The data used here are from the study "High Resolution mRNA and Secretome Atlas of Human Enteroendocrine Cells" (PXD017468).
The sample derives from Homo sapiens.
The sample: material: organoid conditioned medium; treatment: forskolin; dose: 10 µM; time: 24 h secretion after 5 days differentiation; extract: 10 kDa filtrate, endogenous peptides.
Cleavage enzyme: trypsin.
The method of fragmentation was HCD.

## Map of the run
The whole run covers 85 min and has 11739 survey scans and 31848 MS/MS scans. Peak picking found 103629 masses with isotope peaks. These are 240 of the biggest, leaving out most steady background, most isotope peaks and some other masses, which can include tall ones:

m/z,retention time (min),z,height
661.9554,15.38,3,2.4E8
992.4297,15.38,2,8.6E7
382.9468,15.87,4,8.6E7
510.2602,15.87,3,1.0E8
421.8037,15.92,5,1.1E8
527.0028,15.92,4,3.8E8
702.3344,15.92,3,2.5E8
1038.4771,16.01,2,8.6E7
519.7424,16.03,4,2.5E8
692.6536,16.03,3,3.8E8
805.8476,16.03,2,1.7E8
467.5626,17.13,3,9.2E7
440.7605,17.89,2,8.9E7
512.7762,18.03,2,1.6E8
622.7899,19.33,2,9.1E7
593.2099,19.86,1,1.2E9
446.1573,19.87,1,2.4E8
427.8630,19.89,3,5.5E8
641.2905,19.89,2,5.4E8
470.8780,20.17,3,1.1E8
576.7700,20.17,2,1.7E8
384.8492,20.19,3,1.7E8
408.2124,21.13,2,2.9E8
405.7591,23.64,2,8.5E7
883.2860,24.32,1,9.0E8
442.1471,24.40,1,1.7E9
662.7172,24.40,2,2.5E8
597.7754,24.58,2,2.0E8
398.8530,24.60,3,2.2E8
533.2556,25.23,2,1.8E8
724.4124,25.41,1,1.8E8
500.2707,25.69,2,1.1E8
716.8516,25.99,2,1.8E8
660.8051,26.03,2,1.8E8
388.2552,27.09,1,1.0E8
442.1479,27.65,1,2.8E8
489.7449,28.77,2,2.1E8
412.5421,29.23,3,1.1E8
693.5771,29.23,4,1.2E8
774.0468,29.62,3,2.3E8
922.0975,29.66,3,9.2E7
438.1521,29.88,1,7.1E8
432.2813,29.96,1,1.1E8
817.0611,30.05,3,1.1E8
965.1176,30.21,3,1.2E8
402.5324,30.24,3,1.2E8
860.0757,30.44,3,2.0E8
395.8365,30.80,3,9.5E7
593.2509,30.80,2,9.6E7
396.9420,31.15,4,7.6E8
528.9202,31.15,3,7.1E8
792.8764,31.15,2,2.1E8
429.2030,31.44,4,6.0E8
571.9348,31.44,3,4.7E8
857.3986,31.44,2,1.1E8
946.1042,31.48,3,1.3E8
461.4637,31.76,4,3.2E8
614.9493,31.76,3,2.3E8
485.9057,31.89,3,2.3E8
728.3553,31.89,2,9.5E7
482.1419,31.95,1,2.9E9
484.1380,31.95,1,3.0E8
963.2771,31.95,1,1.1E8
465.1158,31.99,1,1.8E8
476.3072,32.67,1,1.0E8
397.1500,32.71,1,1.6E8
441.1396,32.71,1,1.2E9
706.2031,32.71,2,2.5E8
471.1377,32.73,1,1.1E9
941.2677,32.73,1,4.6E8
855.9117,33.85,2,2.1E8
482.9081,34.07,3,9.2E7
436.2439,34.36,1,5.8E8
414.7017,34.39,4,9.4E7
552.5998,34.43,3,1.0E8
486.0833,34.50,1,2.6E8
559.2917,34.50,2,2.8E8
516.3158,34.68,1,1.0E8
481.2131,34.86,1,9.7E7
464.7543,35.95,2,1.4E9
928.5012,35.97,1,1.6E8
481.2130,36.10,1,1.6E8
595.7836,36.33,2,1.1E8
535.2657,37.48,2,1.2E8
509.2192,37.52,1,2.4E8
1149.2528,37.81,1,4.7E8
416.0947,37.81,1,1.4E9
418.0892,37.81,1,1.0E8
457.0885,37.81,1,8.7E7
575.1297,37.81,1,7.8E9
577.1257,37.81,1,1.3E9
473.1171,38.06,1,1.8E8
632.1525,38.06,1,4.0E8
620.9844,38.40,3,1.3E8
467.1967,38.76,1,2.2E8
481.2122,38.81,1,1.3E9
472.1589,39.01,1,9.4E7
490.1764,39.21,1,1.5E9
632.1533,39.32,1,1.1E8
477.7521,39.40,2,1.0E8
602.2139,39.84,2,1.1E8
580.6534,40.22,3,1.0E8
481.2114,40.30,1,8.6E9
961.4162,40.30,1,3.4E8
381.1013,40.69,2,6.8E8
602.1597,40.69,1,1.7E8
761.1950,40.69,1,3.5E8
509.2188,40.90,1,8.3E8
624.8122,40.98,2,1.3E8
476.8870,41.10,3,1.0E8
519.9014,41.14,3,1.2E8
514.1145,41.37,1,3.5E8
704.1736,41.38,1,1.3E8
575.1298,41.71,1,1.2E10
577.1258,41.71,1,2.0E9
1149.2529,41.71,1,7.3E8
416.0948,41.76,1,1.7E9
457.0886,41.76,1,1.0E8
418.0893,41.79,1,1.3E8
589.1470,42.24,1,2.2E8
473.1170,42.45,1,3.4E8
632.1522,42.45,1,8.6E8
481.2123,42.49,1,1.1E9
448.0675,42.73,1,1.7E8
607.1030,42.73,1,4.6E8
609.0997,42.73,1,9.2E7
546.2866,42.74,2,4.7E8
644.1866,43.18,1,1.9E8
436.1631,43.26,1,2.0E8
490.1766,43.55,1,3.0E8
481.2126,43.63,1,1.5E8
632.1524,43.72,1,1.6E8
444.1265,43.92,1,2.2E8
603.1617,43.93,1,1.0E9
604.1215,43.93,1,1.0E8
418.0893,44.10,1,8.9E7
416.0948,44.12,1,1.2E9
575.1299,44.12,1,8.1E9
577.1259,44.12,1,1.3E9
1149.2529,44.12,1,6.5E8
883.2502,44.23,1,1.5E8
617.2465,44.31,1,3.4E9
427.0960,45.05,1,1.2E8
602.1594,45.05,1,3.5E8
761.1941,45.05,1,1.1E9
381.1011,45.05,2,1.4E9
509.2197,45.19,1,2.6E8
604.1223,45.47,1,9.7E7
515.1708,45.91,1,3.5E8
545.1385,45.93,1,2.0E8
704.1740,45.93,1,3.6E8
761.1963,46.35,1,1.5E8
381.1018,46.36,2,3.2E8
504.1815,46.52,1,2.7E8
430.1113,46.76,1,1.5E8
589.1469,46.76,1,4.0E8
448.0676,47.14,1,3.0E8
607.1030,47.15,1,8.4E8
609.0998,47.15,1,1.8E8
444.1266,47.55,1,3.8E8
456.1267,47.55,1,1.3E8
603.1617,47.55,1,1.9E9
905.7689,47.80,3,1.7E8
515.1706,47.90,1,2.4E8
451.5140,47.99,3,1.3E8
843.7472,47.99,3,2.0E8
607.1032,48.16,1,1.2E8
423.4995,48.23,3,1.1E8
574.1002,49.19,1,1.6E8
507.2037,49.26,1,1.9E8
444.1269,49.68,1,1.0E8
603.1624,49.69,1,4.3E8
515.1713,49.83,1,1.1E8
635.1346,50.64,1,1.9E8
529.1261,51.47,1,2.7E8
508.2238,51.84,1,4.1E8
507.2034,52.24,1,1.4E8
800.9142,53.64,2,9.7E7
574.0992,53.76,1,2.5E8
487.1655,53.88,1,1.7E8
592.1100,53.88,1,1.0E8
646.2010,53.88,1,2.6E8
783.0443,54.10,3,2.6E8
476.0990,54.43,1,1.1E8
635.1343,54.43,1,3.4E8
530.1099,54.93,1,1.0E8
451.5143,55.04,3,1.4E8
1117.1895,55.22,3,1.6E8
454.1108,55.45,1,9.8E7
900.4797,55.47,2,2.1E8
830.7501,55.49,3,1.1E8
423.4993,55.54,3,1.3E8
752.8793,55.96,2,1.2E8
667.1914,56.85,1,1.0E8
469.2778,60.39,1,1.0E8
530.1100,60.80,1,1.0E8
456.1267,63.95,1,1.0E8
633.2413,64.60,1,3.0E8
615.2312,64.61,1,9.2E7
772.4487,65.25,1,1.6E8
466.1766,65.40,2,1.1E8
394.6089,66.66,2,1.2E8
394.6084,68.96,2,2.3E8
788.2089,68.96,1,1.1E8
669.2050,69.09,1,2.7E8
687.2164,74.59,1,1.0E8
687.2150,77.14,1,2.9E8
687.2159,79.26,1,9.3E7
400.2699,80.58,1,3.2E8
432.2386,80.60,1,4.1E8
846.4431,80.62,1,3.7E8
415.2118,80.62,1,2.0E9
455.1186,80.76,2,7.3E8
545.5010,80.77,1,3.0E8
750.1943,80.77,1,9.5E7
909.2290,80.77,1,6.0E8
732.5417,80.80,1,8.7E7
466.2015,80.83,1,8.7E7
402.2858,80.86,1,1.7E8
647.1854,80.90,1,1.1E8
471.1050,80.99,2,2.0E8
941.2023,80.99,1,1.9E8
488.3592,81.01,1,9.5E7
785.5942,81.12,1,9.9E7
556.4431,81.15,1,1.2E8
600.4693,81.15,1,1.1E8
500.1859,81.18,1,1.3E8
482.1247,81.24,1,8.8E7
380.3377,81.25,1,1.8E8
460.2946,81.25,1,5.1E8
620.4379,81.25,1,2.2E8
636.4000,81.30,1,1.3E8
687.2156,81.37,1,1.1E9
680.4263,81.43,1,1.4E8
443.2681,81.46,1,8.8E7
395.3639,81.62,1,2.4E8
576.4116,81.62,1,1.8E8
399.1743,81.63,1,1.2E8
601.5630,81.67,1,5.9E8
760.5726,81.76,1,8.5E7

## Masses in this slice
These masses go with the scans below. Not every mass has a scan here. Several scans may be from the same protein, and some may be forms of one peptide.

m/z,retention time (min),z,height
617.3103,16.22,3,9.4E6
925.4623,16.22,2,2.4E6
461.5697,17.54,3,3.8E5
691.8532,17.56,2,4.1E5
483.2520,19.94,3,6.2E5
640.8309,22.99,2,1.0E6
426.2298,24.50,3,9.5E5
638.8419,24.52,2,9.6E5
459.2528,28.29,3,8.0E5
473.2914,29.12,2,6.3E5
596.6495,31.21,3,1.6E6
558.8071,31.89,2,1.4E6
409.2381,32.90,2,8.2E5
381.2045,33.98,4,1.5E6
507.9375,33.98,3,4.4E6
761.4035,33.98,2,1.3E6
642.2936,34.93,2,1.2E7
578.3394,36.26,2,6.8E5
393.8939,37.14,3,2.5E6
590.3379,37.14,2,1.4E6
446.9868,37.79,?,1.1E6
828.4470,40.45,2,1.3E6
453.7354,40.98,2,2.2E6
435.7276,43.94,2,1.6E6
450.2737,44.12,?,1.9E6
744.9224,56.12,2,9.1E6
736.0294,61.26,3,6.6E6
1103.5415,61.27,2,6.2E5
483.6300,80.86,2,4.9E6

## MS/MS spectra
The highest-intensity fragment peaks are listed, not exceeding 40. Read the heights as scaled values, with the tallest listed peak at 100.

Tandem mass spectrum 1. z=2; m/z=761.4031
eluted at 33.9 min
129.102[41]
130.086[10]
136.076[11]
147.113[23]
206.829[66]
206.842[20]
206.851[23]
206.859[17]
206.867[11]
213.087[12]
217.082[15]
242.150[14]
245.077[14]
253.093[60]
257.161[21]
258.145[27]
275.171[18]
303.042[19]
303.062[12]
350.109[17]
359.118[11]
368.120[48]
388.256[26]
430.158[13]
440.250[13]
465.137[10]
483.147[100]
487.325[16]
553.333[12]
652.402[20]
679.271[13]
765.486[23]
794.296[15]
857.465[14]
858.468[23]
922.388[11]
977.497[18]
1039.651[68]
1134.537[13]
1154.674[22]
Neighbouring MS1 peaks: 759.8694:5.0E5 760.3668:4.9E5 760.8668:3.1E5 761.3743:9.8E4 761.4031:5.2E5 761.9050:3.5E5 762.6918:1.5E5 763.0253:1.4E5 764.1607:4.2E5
Peptide call: DDHDPVDKIVLQK
Match confidence: firm
From: Heterogeneous nuclear ribonucleoproteins A2/B1 (HNRNPA2B1, P22626)
Assignments:
y1-H2O	129.10
y1-NH3	130.09
y1	147.11
internal-DP	213.09
internal-LQ	242.15
internal-DH	253.09
y2-H2O	257.16
y2-NH3	258.15
y2	275.17
b3-H2O	350.11
b3	368.12
y3	388.26
internal-PVDK	440.25
b4-H2O	465.14
b4	483.15
y4	487.33
internal-PVDKI	553.33
internal-PVDKIV	652.40
b6	679.27
b7	794.30
b8	922.39
y9	1039.65
b10	1134.54
y10	1154.67

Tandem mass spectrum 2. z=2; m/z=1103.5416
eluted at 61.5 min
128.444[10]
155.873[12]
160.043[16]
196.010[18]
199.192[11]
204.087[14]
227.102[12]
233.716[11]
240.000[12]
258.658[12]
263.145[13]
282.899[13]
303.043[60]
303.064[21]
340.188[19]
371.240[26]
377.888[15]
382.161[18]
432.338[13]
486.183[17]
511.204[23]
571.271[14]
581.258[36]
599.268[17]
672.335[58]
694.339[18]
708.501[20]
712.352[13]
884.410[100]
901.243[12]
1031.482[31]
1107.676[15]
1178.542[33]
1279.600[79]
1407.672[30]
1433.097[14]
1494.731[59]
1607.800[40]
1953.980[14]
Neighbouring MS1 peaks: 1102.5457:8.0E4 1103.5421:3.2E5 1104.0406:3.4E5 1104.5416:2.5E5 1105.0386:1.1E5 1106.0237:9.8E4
Peptide call: DGPDTLLSKTFFPDGEDRPV
Match confidence: firm
From: Peptide YY (PYY, P10082)
Assignments:
y3	371.24
b5	486.18
a6	571.27
b6-H2O	581.26
b6	599.27
y6	672.34
b7-H2O	694.34
b7	712.35
y8	884.41
y9	1031.48
y10	1178.54
y11	1279.60
y12	1407.67
y13	1494.73
y14	1607.80

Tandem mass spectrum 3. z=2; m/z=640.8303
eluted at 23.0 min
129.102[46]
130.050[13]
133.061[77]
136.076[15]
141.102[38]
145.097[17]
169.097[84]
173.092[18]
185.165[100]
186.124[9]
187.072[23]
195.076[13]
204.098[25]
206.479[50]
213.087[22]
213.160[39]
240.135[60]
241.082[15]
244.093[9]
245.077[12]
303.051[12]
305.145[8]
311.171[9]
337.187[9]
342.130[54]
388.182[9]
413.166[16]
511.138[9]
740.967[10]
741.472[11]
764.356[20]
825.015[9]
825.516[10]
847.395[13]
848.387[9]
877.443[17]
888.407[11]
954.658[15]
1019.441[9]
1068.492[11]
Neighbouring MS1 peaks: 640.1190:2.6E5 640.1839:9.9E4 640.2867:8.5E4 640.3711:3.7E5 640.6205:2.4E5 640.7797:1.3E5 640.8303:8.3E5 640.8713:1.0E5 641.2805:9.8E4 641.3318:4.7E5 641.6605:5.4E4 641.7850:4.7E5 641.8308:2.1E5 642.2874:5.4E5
Peptide call: IVSGKDYNVTAN
Match confidence: fair
From: L-lactate dehydrogenase A chain (LDHA, P00338), if the peptide is right
Assignments:
y1	133.06
imm(Y)	136.08
a2	185.17
y2-NH3	187.07
y2	204.10
b2	213.16
y3	305.15
internal-SGKD	388.18
b8	877.44
y10	1068.49

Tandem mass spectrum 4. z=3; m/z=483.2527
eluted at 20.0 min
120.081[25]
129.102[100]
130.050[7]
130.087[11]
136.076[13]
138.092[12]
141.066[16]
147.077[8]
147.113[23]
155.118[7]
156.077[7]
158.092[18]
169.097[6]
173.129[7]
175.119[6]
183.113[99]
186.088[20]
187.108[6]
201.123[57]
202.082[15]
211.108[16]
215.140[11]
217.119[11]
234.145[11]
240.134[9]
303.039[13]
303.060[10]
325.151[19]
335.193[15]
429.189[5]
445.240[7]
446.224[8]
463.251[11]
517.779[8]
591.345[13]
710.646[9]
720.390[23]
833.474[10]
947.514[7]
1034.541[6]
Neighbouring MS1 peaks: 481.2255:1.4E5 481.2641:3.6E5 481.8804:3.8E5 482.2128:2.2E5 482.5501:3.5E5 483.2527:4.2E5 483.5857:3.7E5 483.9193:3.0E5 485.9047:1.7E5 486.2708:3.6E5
Peptide call: EVNASNLEKQTSK
Match confidence: firm
From: Leucine--tRNA ligase, cytoplasmic (LARS1, Q9P2J5)
Assignments:
y1-H2O	129.10
y1-NH3	130.09
y1	147.11
a2	201.12
b2-H2O	211.11
y2-NH3	217.12
y2	234.15
b3-H2O	325.15
y3	335.19
y4-H2O	445.24
y4-NH3	446.22
y4	463.25
y9^2+	517.78
y5	591.35
y6	720.39
y7	833.47
y8	947.51
y9	1034.54

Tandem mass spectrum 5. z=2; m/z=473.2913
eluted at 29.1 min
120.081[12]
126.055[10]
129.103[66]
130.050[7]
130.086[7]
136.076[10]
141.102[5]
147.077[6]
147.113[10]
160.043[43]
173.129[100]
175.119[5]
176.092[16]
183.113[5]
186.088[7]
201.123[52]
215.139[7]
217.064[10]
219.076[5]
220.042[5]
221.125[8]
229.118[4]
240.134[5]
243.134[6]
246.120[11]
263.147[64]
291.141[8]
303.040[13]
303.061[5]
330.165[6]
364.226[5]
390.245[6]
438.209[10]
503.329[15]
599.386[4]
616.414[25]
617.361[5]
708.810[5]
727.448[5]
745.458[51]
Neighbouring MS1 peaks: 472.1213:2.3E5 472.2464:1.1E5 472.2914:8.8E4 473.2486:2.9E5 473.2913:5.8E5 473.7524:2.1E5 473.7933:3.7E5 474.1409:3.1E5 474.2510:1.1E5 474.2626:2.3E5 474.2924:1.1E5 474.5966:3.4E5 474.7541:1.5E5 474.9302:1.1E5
Peptide call: SLELIRSK
Match confidence: firm
From: Argininosuccinate lyase (ASL, P04424)
Assignments:
y1-H2O	129.10
y1-NH3	130.09
y1	147.11
a2	173.13
b2-H2O	183.11
b2	201.12
internal-LE-CO	215.14
internal-LE	243.13
b3	330.17
y6-H2O^2+	364.23
y3	390.25
y4	503.33
y5-NH3	599.39
y5	616.41
y6-H2O	727.45
y6	745.46

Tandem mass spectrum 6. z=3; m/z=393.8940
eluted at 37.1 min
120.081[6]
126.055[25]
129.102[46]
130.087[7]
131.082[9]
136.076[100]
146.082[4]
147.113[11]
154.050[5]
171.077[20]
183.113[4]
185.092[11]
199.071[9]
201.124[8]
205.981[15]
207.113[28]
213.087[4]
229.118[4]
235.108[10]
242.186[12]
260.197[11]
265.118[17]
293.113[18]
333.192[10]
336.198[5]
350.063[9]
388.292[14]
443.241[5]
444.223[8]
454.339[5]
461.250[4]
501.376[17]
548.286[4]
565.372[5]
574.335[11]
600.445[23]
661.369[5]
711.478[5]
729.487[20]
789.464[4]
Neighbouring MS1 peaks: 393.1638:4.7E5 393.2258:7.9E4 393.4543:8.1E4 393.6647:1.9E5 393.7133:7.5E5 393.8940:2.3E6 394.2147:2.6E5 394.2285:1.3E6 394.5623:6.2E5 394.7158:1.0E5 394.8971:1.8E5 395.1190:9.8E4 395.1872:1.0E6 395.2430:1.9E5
Peptide call: ESAYEVIKLK
Match confidence: firm
From: L-lactate dehydrogenase A chain (LDHA, P00338) (or a close relative)
Assignments:
y1-H2O	129.10
y1-NH3	130.09
imm(Y)	136.08
y1	147.11
b2-H2O	199.07
internal-EV-CO	201.12
internal-AY-CO	207.11
internal-EV	229.12
internal-AY	235.11
y2-H2O	242.19
y2	260.20
internal-YE-CO	265.12
internal-YE	293.11
y3	388.29
internal-VIKL	454.34
y4	501.38
y5	600.45
y6-H2O	711.48
y6	729.49

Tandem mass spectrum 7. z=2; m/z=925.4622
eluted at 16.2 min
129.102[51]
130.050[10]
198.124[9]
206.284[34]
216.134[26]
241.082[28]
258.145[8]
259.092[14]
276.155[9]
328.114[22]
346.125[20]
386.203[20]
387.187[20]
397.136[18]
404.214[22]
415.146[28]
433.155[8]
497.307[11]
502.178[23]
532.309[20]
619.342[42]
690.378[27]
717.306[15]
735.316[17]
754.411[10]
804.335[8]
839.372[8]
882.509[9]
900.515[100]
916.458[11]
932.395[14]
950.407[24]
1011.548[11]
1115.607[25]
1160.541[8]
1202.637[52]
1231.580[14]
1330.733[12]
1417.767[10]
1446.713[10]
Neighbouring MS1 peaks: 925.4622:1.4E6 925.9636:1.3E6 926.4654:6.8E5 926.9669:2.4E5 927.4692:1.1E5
Peptide call: [Acetyl]-SESSSKSSQPLASKQEK
Match confidence: firm
From: High mobility group protein HMG-I/HMG-Y (HMGA1, P17096)
Assignments:
y1-H2O	129.10
b1	130.05
internal-SK-H2O	198.12
internal-SK	216.13
b2-H2O	241.08
y2-H2O	258.15
b2	259.09
y2	276.16
b3-H2O	328.11
b3	346.13
y3-H2O	386.20
y3-NH3	387.19
y3	404.21
b4-H2O	415.15
b4	433.16
internal-PLASK	497.31
b5-H2O	502.18
y4	532.31
y5	619.34
y6	690.38
b7-H2O	717.31
b7	735.32
b8-H2O	804.34
y8-H2O	882.51
y8	900.52
p-H2O^2+	916.46
b9-H2O	932.40
b9	950.41
y9-NH3	1011.55
y10	1115.61
b11	1160.54
y11	1202.64
b12	1231.58
y12	1330.73
y13	1417.77
b14	1446.71

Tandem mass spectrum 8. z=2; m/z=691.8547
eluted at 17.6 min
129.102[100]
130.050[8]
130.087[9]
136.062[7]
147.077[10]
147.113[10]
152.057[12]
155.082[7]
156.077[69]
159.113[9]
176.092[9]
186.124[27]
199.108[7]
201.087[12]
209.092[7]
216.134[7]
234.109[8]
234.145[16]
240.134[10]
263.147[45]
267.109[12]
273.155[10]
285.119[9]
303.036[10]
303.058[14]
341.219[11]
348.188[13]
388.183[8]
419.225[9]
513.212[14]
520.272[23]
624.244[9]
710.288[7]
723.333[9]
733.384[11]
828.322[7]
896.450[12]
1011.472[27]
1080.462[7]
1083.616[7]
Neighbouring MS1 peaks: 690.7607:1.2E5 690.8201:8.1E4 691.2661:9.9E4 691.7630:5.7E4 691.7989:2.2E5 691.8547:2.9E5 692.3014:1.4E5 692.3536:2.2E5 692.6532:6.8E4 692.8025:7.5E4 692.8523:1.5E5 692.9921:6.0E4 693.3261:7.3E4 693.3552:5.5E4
Peptide call: VSGKDYNVTANSK
Match confidence: firm
From: L-lactate dehydrogenase A chain (LDHA, P00338)
Assignments:
y1-H2O	129.10
y1-NH3	130.09
y1	147.11
a2	159.11
a3	216.13
y2	234.15
internal-SGK	273.16
y3	348.19
internal-SGKD	388.18
y4	419.23
y5	520.27
y7	733.38
y8	896.45
y9	1011.47

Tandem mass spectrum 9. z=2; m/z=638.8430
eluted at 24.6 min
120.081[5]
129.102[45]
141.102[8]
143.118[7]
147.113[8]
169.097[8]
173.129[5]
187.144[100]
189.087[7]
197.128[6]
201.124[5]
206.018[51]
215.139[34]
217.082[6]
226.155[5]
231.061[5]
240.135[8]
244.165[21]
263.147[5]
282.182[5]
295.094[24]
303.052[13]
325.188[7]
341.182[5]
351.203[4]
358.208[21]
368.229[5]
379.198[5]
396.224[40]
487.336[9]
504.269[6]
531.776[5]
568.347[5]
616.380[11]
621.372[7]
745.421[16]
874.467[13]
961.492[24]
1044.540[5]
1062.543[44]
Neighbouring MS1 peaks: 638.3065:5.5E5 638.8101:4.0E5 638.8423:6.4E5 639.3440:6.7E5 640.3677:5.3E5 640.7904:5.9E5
Peptide call: TLTSEEEARLK
Match confidence: firm
From: L-lactate dehydrogenase A chain (LDHA, P00338)
Assignments:
y1-H2O	129.10
y1	147.11
a2	187.14
internal-TS	189.09
b2-H2O	197.13
b2	215.14
internal-SE	217.08
y4	487.34
y9^2+	531.78
y5	616.38
y6	745.42
y7	874.47
y8	961.49
y9-H2O	1044.54
y9	1062.54

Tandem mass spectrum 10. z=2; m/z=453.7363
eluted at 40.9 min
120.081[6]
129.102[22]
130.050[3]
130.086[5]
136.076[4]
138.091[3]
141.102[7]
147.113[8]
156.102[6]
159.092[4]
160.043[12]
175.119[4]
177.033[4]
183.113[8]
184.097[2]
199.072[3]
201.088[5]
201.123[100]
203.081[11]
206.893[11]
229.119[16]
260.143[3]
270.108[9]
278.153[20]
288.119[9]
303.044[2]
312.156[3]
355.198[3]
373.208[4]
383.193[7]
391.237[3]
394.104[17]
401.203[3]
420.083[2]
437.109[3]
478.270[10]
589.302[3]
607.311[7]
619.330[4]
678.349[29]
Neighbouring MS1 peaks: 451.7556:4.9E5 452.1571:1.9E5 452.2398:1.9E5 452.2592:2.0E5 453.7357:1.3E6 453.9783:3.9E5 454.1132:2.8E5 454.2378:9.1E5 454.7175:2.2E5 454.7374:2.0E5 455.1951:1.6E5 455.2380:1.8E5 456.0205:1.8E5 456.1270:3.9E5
Peptide call: DLAESIMK
Match confidence: firm
From: L-lactate dehydrogenase A chain (LDHA, P00338)
Assignments:
y1-H2O	129.10
y1-NH3	130.09
y1	147.11
internal-AE	201.09
a2	201.12
b2	229.12
y2-H2O	260.14
internal-AES-H2O	270.11
y2	278.15
internal-AES	288.12
y3	391.24
internal-LAES	401.20
y4	478.27
y5-H2O	589.30
y5	607.31
y6	678.35

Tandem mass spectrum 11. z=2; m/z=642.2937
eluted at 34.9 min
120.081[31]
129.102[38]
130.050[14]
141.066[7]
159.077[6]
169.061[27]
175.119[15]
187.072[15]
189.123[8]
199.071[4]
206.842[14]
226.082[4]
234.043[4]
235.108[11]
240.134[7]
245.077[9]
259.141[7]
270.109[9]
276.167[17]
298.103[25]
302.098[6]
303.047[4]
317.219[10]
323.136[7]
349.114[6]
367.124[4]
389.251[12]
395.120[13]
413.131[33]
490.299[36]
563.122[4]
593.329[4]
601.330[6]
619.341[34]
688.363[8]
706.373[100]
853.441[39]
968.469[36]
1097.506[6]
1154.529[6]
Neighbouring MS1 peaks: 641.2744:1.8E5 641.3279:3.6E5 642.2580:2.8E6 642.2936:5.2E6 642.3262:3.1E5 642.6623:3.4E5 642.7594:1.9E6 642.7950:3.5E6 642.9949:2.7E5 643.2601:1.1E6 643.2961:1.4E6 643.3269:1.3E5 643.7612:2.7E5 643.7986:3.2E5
Peptide call: EGEDFSETLTR
Match confidence: firm
From: Endoplasmic reticulum chaperone BiP (HSPA5, P11021)
Assignments:
imm(F)	120.08
a2	159.08
b2-H2O	169.06
y1	175.12
b2	187.07
internal-FS	235.11
internal-ED	245.08
y2-NH3	259.14
y2	276.17
b3-H2O	298.10
internal-GED	302.10
y3	389.25
b4-H2O	413.13
y4	490.30
y5-H2O	601.33
y5	619.34
y6-H2O	688.36
y6	706.37
y7	853.44
y8	968.47
y9	1097.51
y10	1154.53

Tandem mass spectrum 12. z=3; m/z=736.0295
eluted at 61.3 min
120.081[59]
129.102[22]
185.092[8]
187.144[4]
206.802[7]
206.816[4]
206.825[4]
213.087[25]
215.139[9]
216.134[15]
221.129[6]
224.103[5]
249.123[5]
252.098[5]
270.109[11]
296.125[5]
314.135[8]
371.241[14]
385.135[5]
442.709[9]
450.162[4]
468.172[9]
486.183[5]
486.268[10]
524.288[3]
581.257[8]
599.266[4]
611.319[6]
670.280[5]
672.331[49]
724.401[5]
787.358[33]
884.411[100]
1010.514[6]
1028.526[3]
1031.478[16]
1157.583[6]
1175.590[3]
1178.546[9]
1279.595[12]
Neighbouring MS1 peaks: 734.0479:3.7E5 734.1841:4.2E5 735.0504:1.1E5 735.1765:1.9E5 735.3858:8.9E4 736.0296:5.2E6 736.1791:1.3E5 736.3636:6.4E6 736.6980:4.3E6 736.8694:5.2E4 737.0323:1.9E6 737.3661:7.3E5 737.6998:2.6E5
Same neutral mass as scan 2, at another charge and at about the same time. The peaks in common include scan 2's b5, b6, y3, y6, y8, y9, y10 and y11.
Peptide call: DGPDTLLSKTFFPDGEDRPV
Match confidence: firm
From: Peptide YY (PYY, P10082)
Assignments:
imm(F)	120.08
internal-PD-CO	185.09
internal-PD	213.09
y2	215.14
internal-SK	216.13
internal-TF-CO	221.13
internal-TF	249.12
b3-H2O	252.10
b3	270.11
internal-PDT-H2O	296.13
internal-PDT	314.14
y3	371.24
b4	385.14
y8^2+	442.71
b5-H2O	468.17
b5	486.18
y4	486.27
internal-KTFF	524.29
b6-H2O	581.26
b6	599.27
internal-PDGEDR	670.28
y6	672.33
y7	787.36
y8	884.41
b10-H2O	1010.51
b10	1028.53
y9	1031.48
b11-H2O	1157.58
b11	1175.59
y10	1178.55
y11	1279.60

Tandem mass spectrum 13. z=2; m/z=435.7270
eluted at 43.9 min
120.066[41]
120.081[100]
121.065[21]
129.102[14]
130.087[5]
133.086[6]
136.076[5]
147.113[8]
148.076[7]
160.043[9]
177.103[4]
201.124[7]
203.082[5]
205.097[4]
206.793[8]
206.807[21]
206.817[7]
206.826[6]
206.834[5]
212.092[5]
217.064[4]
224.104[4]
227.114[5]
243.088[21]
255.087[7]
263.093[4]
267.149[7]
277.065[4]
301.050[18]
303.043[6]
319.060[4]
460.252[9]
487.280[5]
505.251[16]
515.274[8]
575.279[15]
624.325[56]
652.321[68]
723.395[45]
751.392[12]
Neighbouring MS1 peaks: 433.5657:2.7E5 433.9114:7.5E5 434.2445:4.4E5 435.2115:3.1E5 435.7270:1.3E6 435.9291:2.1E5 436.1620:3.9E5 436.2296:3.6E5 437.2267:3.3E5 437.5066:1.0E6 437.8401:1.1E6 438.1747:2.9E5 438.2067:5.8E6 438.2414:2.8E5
Peptide call: SRGFGFVT
Match confidence: tentative
From: Heterogeneous nuclear ribonucleoproteins A2/B1 (HNRNPA2B1, P22626) (or a close relative), if the peptide is right
Assignments:
y1	120.07
imm(F)	120.08
internal-GF-CO	177.10
y2-H2O	201.12
internal-GF	205.10
b2-NH3	227.11
b5	505.25
a6	624.33
b6	652.32
a7	723.40
b7	751.39

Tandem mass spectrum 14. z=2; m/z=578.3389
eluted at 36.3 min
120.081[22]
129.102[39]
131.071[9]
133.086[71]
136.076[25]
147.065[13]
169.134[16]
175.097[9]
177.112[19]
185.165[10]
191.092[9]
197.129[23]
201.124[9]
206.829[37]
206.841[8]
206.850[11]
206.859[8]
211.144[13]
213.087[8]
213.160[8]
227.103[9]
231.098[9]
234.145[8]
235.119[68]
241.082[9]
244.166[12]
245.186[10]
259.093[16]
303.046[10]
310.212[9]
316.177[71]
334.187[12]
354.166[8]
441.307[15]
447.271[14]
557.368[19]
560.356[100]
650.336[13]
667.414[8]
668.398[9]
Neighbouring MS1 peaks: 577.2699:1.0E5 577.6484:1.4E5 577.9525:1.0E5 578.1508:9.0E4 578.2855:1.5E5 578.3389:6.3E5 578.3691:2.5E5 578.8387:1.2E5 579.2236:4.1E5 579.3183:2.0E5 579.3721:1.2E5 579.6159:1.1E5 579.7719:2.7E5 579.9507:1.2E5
Peptide call: EEIVQPIISK
Match confidence: fair
From: Endoplasmic reticulum chaperone BiP (HSPA5, P11021), if the peptide is right
Assignments:
y1-H2O	129.10
a2	231.10
y2	234.15
b2-H2O	241.08
b2	259.09
b3-H2O	354.17
y5	557.37
y6-H2O	667.41
y6-NH3	668.40

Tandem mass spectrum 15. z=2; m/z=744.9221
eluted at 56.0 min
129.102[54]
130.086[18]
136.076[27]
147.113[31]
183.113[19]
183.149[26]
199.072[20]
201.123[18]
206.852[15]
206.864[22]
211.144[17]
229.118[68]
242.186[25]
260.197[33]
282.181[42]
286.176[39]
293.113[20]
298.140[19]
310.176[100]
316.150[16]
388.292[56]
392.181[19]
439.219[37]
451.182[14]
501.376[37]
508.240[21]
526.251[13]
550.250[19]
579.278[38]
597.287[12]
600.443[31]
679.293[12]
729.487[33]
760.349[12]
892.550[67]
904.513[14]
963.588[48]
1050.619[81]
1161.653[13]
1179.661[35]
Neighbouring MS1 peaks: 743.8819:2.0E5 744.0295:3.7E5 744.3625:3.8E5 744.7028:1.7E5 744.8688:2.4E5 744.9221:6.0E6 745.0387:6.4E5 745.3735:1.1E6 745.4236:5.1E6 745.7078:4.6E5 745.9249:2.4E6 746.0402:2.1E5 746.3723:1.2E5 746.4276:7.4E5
Against scan 6, this peptide measures about 309.17 Da heavier. The peaks in common include that scan's y1, y2, y3, y4, y5 and y6.
Peptide call: [Gln->pyro-Glu]-QVVESAYEVIKLK
Match confidence: firm
From: L-lactate dehydrogenase A chain (LDHA, P00338)
Assignments:
y1-H2O	129.10
y1-NH3	130.09
imm(Y)	136.08
y1	147.11
a2	183.11
internal-VE-CO	201.12
internal-VE	229.12
y2-H2O	242.19
y2	260.20
a3	282.18
internal-YE	293.11
internal-VES-H2O	298.14
b3	310.18
internal-VES	316.15
y3	388.29
internal-YEV	392.18
b4	439.22
internal-ESAY	451.18
y4	501.38
b5-H2O	508.24
b5	526.25
b6-H2O	579.28
b6	597.29
y5	600.44
y6	729.49
b7	760.35
y7	892.55
y8	963.59
y9	1050.62
y10-H2O	1161.65
y10	1179.66

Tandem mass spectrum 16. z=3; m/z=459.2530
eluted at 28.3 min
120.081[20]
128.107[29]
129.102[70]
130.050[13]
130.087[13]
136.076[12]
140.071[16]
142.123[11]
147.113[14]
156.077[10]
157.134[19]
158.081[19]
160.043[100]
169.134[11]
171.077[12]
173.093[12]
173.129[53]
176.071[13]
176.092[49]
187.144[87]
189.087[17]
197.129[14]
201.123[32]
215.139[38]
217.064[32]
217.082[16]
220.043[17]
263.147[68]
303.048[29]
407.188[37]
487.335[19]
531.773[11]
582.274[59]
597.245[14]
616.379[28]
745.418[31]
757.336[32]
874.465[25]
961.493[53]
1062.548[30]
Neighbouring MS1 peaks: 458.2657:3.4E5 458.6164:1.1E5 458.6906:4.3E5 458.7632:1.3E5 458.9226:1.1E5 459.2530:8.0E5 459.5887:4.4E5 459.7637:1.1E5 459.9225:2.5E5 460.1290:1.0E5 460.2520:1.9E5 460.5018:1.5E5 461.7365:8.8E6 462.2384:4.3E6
Compared with scan 9, the neutral mass is about 99.07 Da heavier. The peaks in common include scan 9's y1, y4, y5, y6, y7, y8, y9 and y9^2+.
Peptide call: VTLTSEEEARLK
Match confidence: firm
From: L-lactate dehydrogenase A chain (LDHA, P00338)
Assignments:
y1-H2O	129.10
y1-NH3	130.09
y1	147.11
a2	173.13
b2	201.12
y4	487.34
y9^2+	531.77
y5	616.38
y6	745.42
y7	874.47
y8	961.49
y9	1062.55

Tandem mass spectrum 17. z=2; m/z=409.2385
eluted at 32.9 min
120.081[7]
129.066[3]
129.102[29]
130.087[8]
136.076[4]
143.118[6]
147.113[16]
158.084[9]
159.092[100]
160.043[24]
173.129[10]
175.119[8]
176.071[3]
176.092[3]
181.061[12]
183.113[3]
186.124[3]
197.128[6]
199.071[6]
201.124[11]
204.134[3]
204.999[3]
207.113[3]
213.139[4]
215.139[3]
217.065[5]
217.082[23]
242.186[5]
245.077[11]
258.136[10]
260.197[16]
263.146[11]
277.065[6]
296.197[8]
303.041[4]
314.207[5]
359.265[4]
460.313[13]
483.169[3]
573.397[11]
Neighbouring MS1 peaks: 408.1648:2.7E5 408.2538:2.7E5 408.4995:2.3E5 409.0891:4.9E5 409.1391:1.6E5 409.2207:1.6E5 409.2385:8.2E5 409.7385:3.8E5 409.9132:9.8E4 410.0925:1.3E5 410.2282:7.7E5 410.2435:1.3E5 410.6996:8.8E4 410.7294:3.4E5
Peptide call: DEITVLK
Match confidence: firm
From: Echinoderm microtubule-associated protein-like 4 (EML4, Q9HC35)
Assignments:
y1-H2O	129.10
y1-NH3	130.09
y1	147.11
a2	217.08
y2-H2O	242.19
b2	245.08
y2	260.20
internal-ITV-H2O	296.20
internal-ITV	314.21
y3	359.27
y4	460.31
y5	573.40

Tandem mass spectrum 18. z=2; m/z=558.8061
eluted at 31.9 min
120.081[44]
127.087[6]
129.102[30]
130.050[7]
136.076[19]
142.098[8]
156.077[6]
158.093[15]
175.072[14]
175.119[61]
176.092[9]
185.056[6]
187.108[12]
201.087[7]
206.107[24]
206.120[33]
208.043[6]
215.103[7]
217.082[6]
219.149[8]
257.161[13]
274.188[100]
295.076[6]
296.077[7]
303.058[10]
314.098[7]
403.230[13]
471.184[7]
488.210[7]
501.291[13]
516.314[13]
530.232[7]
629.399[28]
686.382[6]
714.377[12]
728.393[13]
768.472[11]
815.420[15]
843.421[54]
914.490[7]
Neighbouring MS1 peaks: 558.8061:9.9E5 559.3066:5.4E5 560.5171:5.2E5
Peptide call: DSERLLEVR
Match confidence: firm
From: Argininosuccinate lyase (ASL, P04424)
Assignments:
y1-NH3	158.09
a2	175.07
y1	175.12
b2-H2O	185.06
internal-SE	217.08
y2-NH3	257.16
y2	274.19
b3-H2O	314.10
y3	403.23
b4-NH3	471.18
b4	488.21
y8^2+	501.29
y4	516.31
y5	629.40
a6	686.38
b6	714.38
y6-NH3	768.47
b7	843.42

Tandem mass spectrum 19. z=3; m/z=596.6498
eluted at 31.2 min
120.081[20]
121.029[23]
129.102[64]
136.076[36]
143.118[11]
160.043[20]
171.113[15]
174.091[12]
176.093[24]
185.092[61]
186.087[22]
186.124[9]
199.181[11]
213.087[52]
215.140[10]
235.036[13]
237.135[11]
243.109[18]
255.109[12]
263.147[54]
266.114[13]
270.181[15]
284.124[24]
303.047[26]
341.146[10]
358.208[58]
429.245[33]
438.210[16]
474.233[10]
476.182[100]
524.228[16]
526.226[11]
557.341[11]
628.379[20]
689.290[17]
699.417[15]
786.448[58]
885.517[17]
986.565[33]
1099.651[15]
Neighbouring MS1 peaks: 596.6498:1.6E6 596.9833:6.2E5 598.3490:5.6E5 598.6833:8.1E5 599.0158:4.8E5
Peptide call: DPAGGQYLTVSAAKAPGGK
Match confidence: firm
From: Nephronectin (NPNT, Q6UXI9)
Assignments:
y1-H2O	129.10
imm(Y)	136.08
a2	185.09
internal-GQ	186.09
y2-H2O	186.12
b2	213.09
internal-LT	215.14
internal-GGQ	243.11
b3-H2O	266.11
b3	284.12
b4	341.15
y4	358.21
y5	429.25
b6	526.23
y6	557.34
y7	628.38
b7	689.29
y8	699.42
y9	786.45
y10	885.52
y11	986.57
y12	1099.65

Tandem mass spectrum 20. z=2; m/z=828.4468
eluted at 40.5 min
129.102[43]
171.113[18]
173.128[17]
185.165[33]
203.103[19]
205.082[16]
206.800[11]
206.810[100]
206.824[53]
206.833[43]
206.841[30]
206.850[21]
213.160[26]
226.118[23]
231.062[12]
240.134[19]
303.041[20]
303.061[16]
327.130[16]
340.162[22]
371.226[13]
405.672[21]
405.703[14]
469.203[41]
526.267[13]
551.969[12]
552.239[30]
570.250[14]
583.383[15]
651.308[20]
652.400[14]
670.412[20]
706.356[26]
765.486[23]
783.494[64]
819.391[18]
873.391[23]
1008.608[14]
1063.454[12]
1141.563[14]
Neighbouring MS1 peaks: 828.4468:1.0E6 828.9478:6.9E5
Peptide call: LVEKLSLPQNETVAD
Match confidence: good
From: Echinoderm microtubule-associated protein-like 4 (EML4, Q9HC35)
Assignments:
a2	185.17
y2	205.08
b2	213.16
internal-PQN	340.16
internal-EKL	371.23
internal-PQNE	469.20
internal-PQNET	570.25
b5	583.38
b6-H2O	652.40
b6	670.41
b7-H2O	765.49
b7	783.49
y8	873.39
b9	1008.61

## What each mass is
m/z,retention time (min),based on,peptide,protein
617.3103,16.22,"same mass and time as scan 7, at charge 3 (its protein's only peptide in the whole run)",[Acetyl]-SESSSKSSQPLASKQEK,HMGA1 (rests on one peptide)
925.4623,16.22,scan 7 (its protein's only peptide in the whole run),[Acetyl]-SESSSKSSQPLASKQEK,HMGA1 (rests on one peptide)
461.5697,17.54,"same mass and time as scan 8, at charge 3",VSGKDYNVTANSK,LDHA
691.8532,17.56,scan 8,VSGKDYNVTANSK,LDHA
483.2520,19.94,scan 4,EVNASNLEKQTSK,LARS1
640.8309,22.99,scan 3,IVSGKDYNVTAN (uncertain),"LDHA, if the peptide is right"
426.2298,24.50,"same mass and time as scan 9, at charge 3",TLTSEEEARLK,LDHA
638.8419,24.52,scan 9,TLTSEEEARLK,LDHA
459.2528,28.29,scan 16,VTLTSEEEARLK,LDHA
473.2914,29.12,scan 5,SLELIRSK,ASL
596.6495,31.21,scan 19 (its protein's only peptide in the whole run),DPAGGQYLTVSAAKAPGGK,NPNT (rests on one peptide)
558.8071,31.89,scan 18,DSERLLEVR,ASL
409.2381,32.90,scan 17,DEITVLK,EML4
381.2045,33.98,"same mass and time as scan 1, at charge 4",DDHDPVDKIVLQK,HNRNPA2B1
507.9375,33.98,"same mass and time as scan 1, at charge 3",DDHDPVDKIVLQK,HNRNPA2B1
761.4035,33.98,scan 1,DDHDPVDKIVLQK,HNRNPA2B1
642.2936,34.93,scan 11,EGEDFSETLTR,HSPA5
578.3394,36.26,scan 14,EEIVQPIISK (uncertain),"HSPA5, if the peptide is right"
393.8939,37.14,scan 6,ESAYEVIKLK,LDHA (or a close relative)
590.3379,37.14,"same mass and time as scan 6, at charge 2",ESAYEVIKLK,LDHA (or a close relative)
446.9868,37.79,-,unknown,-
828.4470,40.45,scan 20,LVEKLSLPQNETVAD,EML4
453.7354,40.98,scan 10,DLAESIMK,LDHA
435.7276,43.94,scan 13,SRGFGFVT (uncertain),"HNRNPA2B1 (or a close relative), if the peptide is right"
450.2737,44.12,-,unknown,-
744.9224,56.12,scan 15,[Gln->pyro-Glu]-QVVESAYEVIKLK,LDHA
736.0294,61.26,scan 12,DGPDTLLSKTFFPDGEDRPV,PYY
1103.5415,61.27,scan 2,DGPDTLLSKTFFPDGEDRPV,PYY
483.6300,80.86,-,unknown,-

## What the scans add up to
- Scans 5 and 18: 2 peptides of Argininosuccinate lyase (ASL, P04424). These scans cover residues 183-191 and 292-299 of its 464 residues.
- Scans 6, 8, 9, 10, 15 and 16: 6 peptides of L-lactate dehydrogenase A chain (LDHA, P00338). These scans cover residues 78-90, 233-245, 258-265 and 306-317 of its 332 residues. 1 of the peptides could also come from a close relative. Scan 3 may belong here too.
- Scans 17 and 20: 2 peptides of Echinoderm microtubule-associated protein-like 4 (EML4, Q9HC35). These scans cover residues 36-42 and 864-878 of its 981 residues.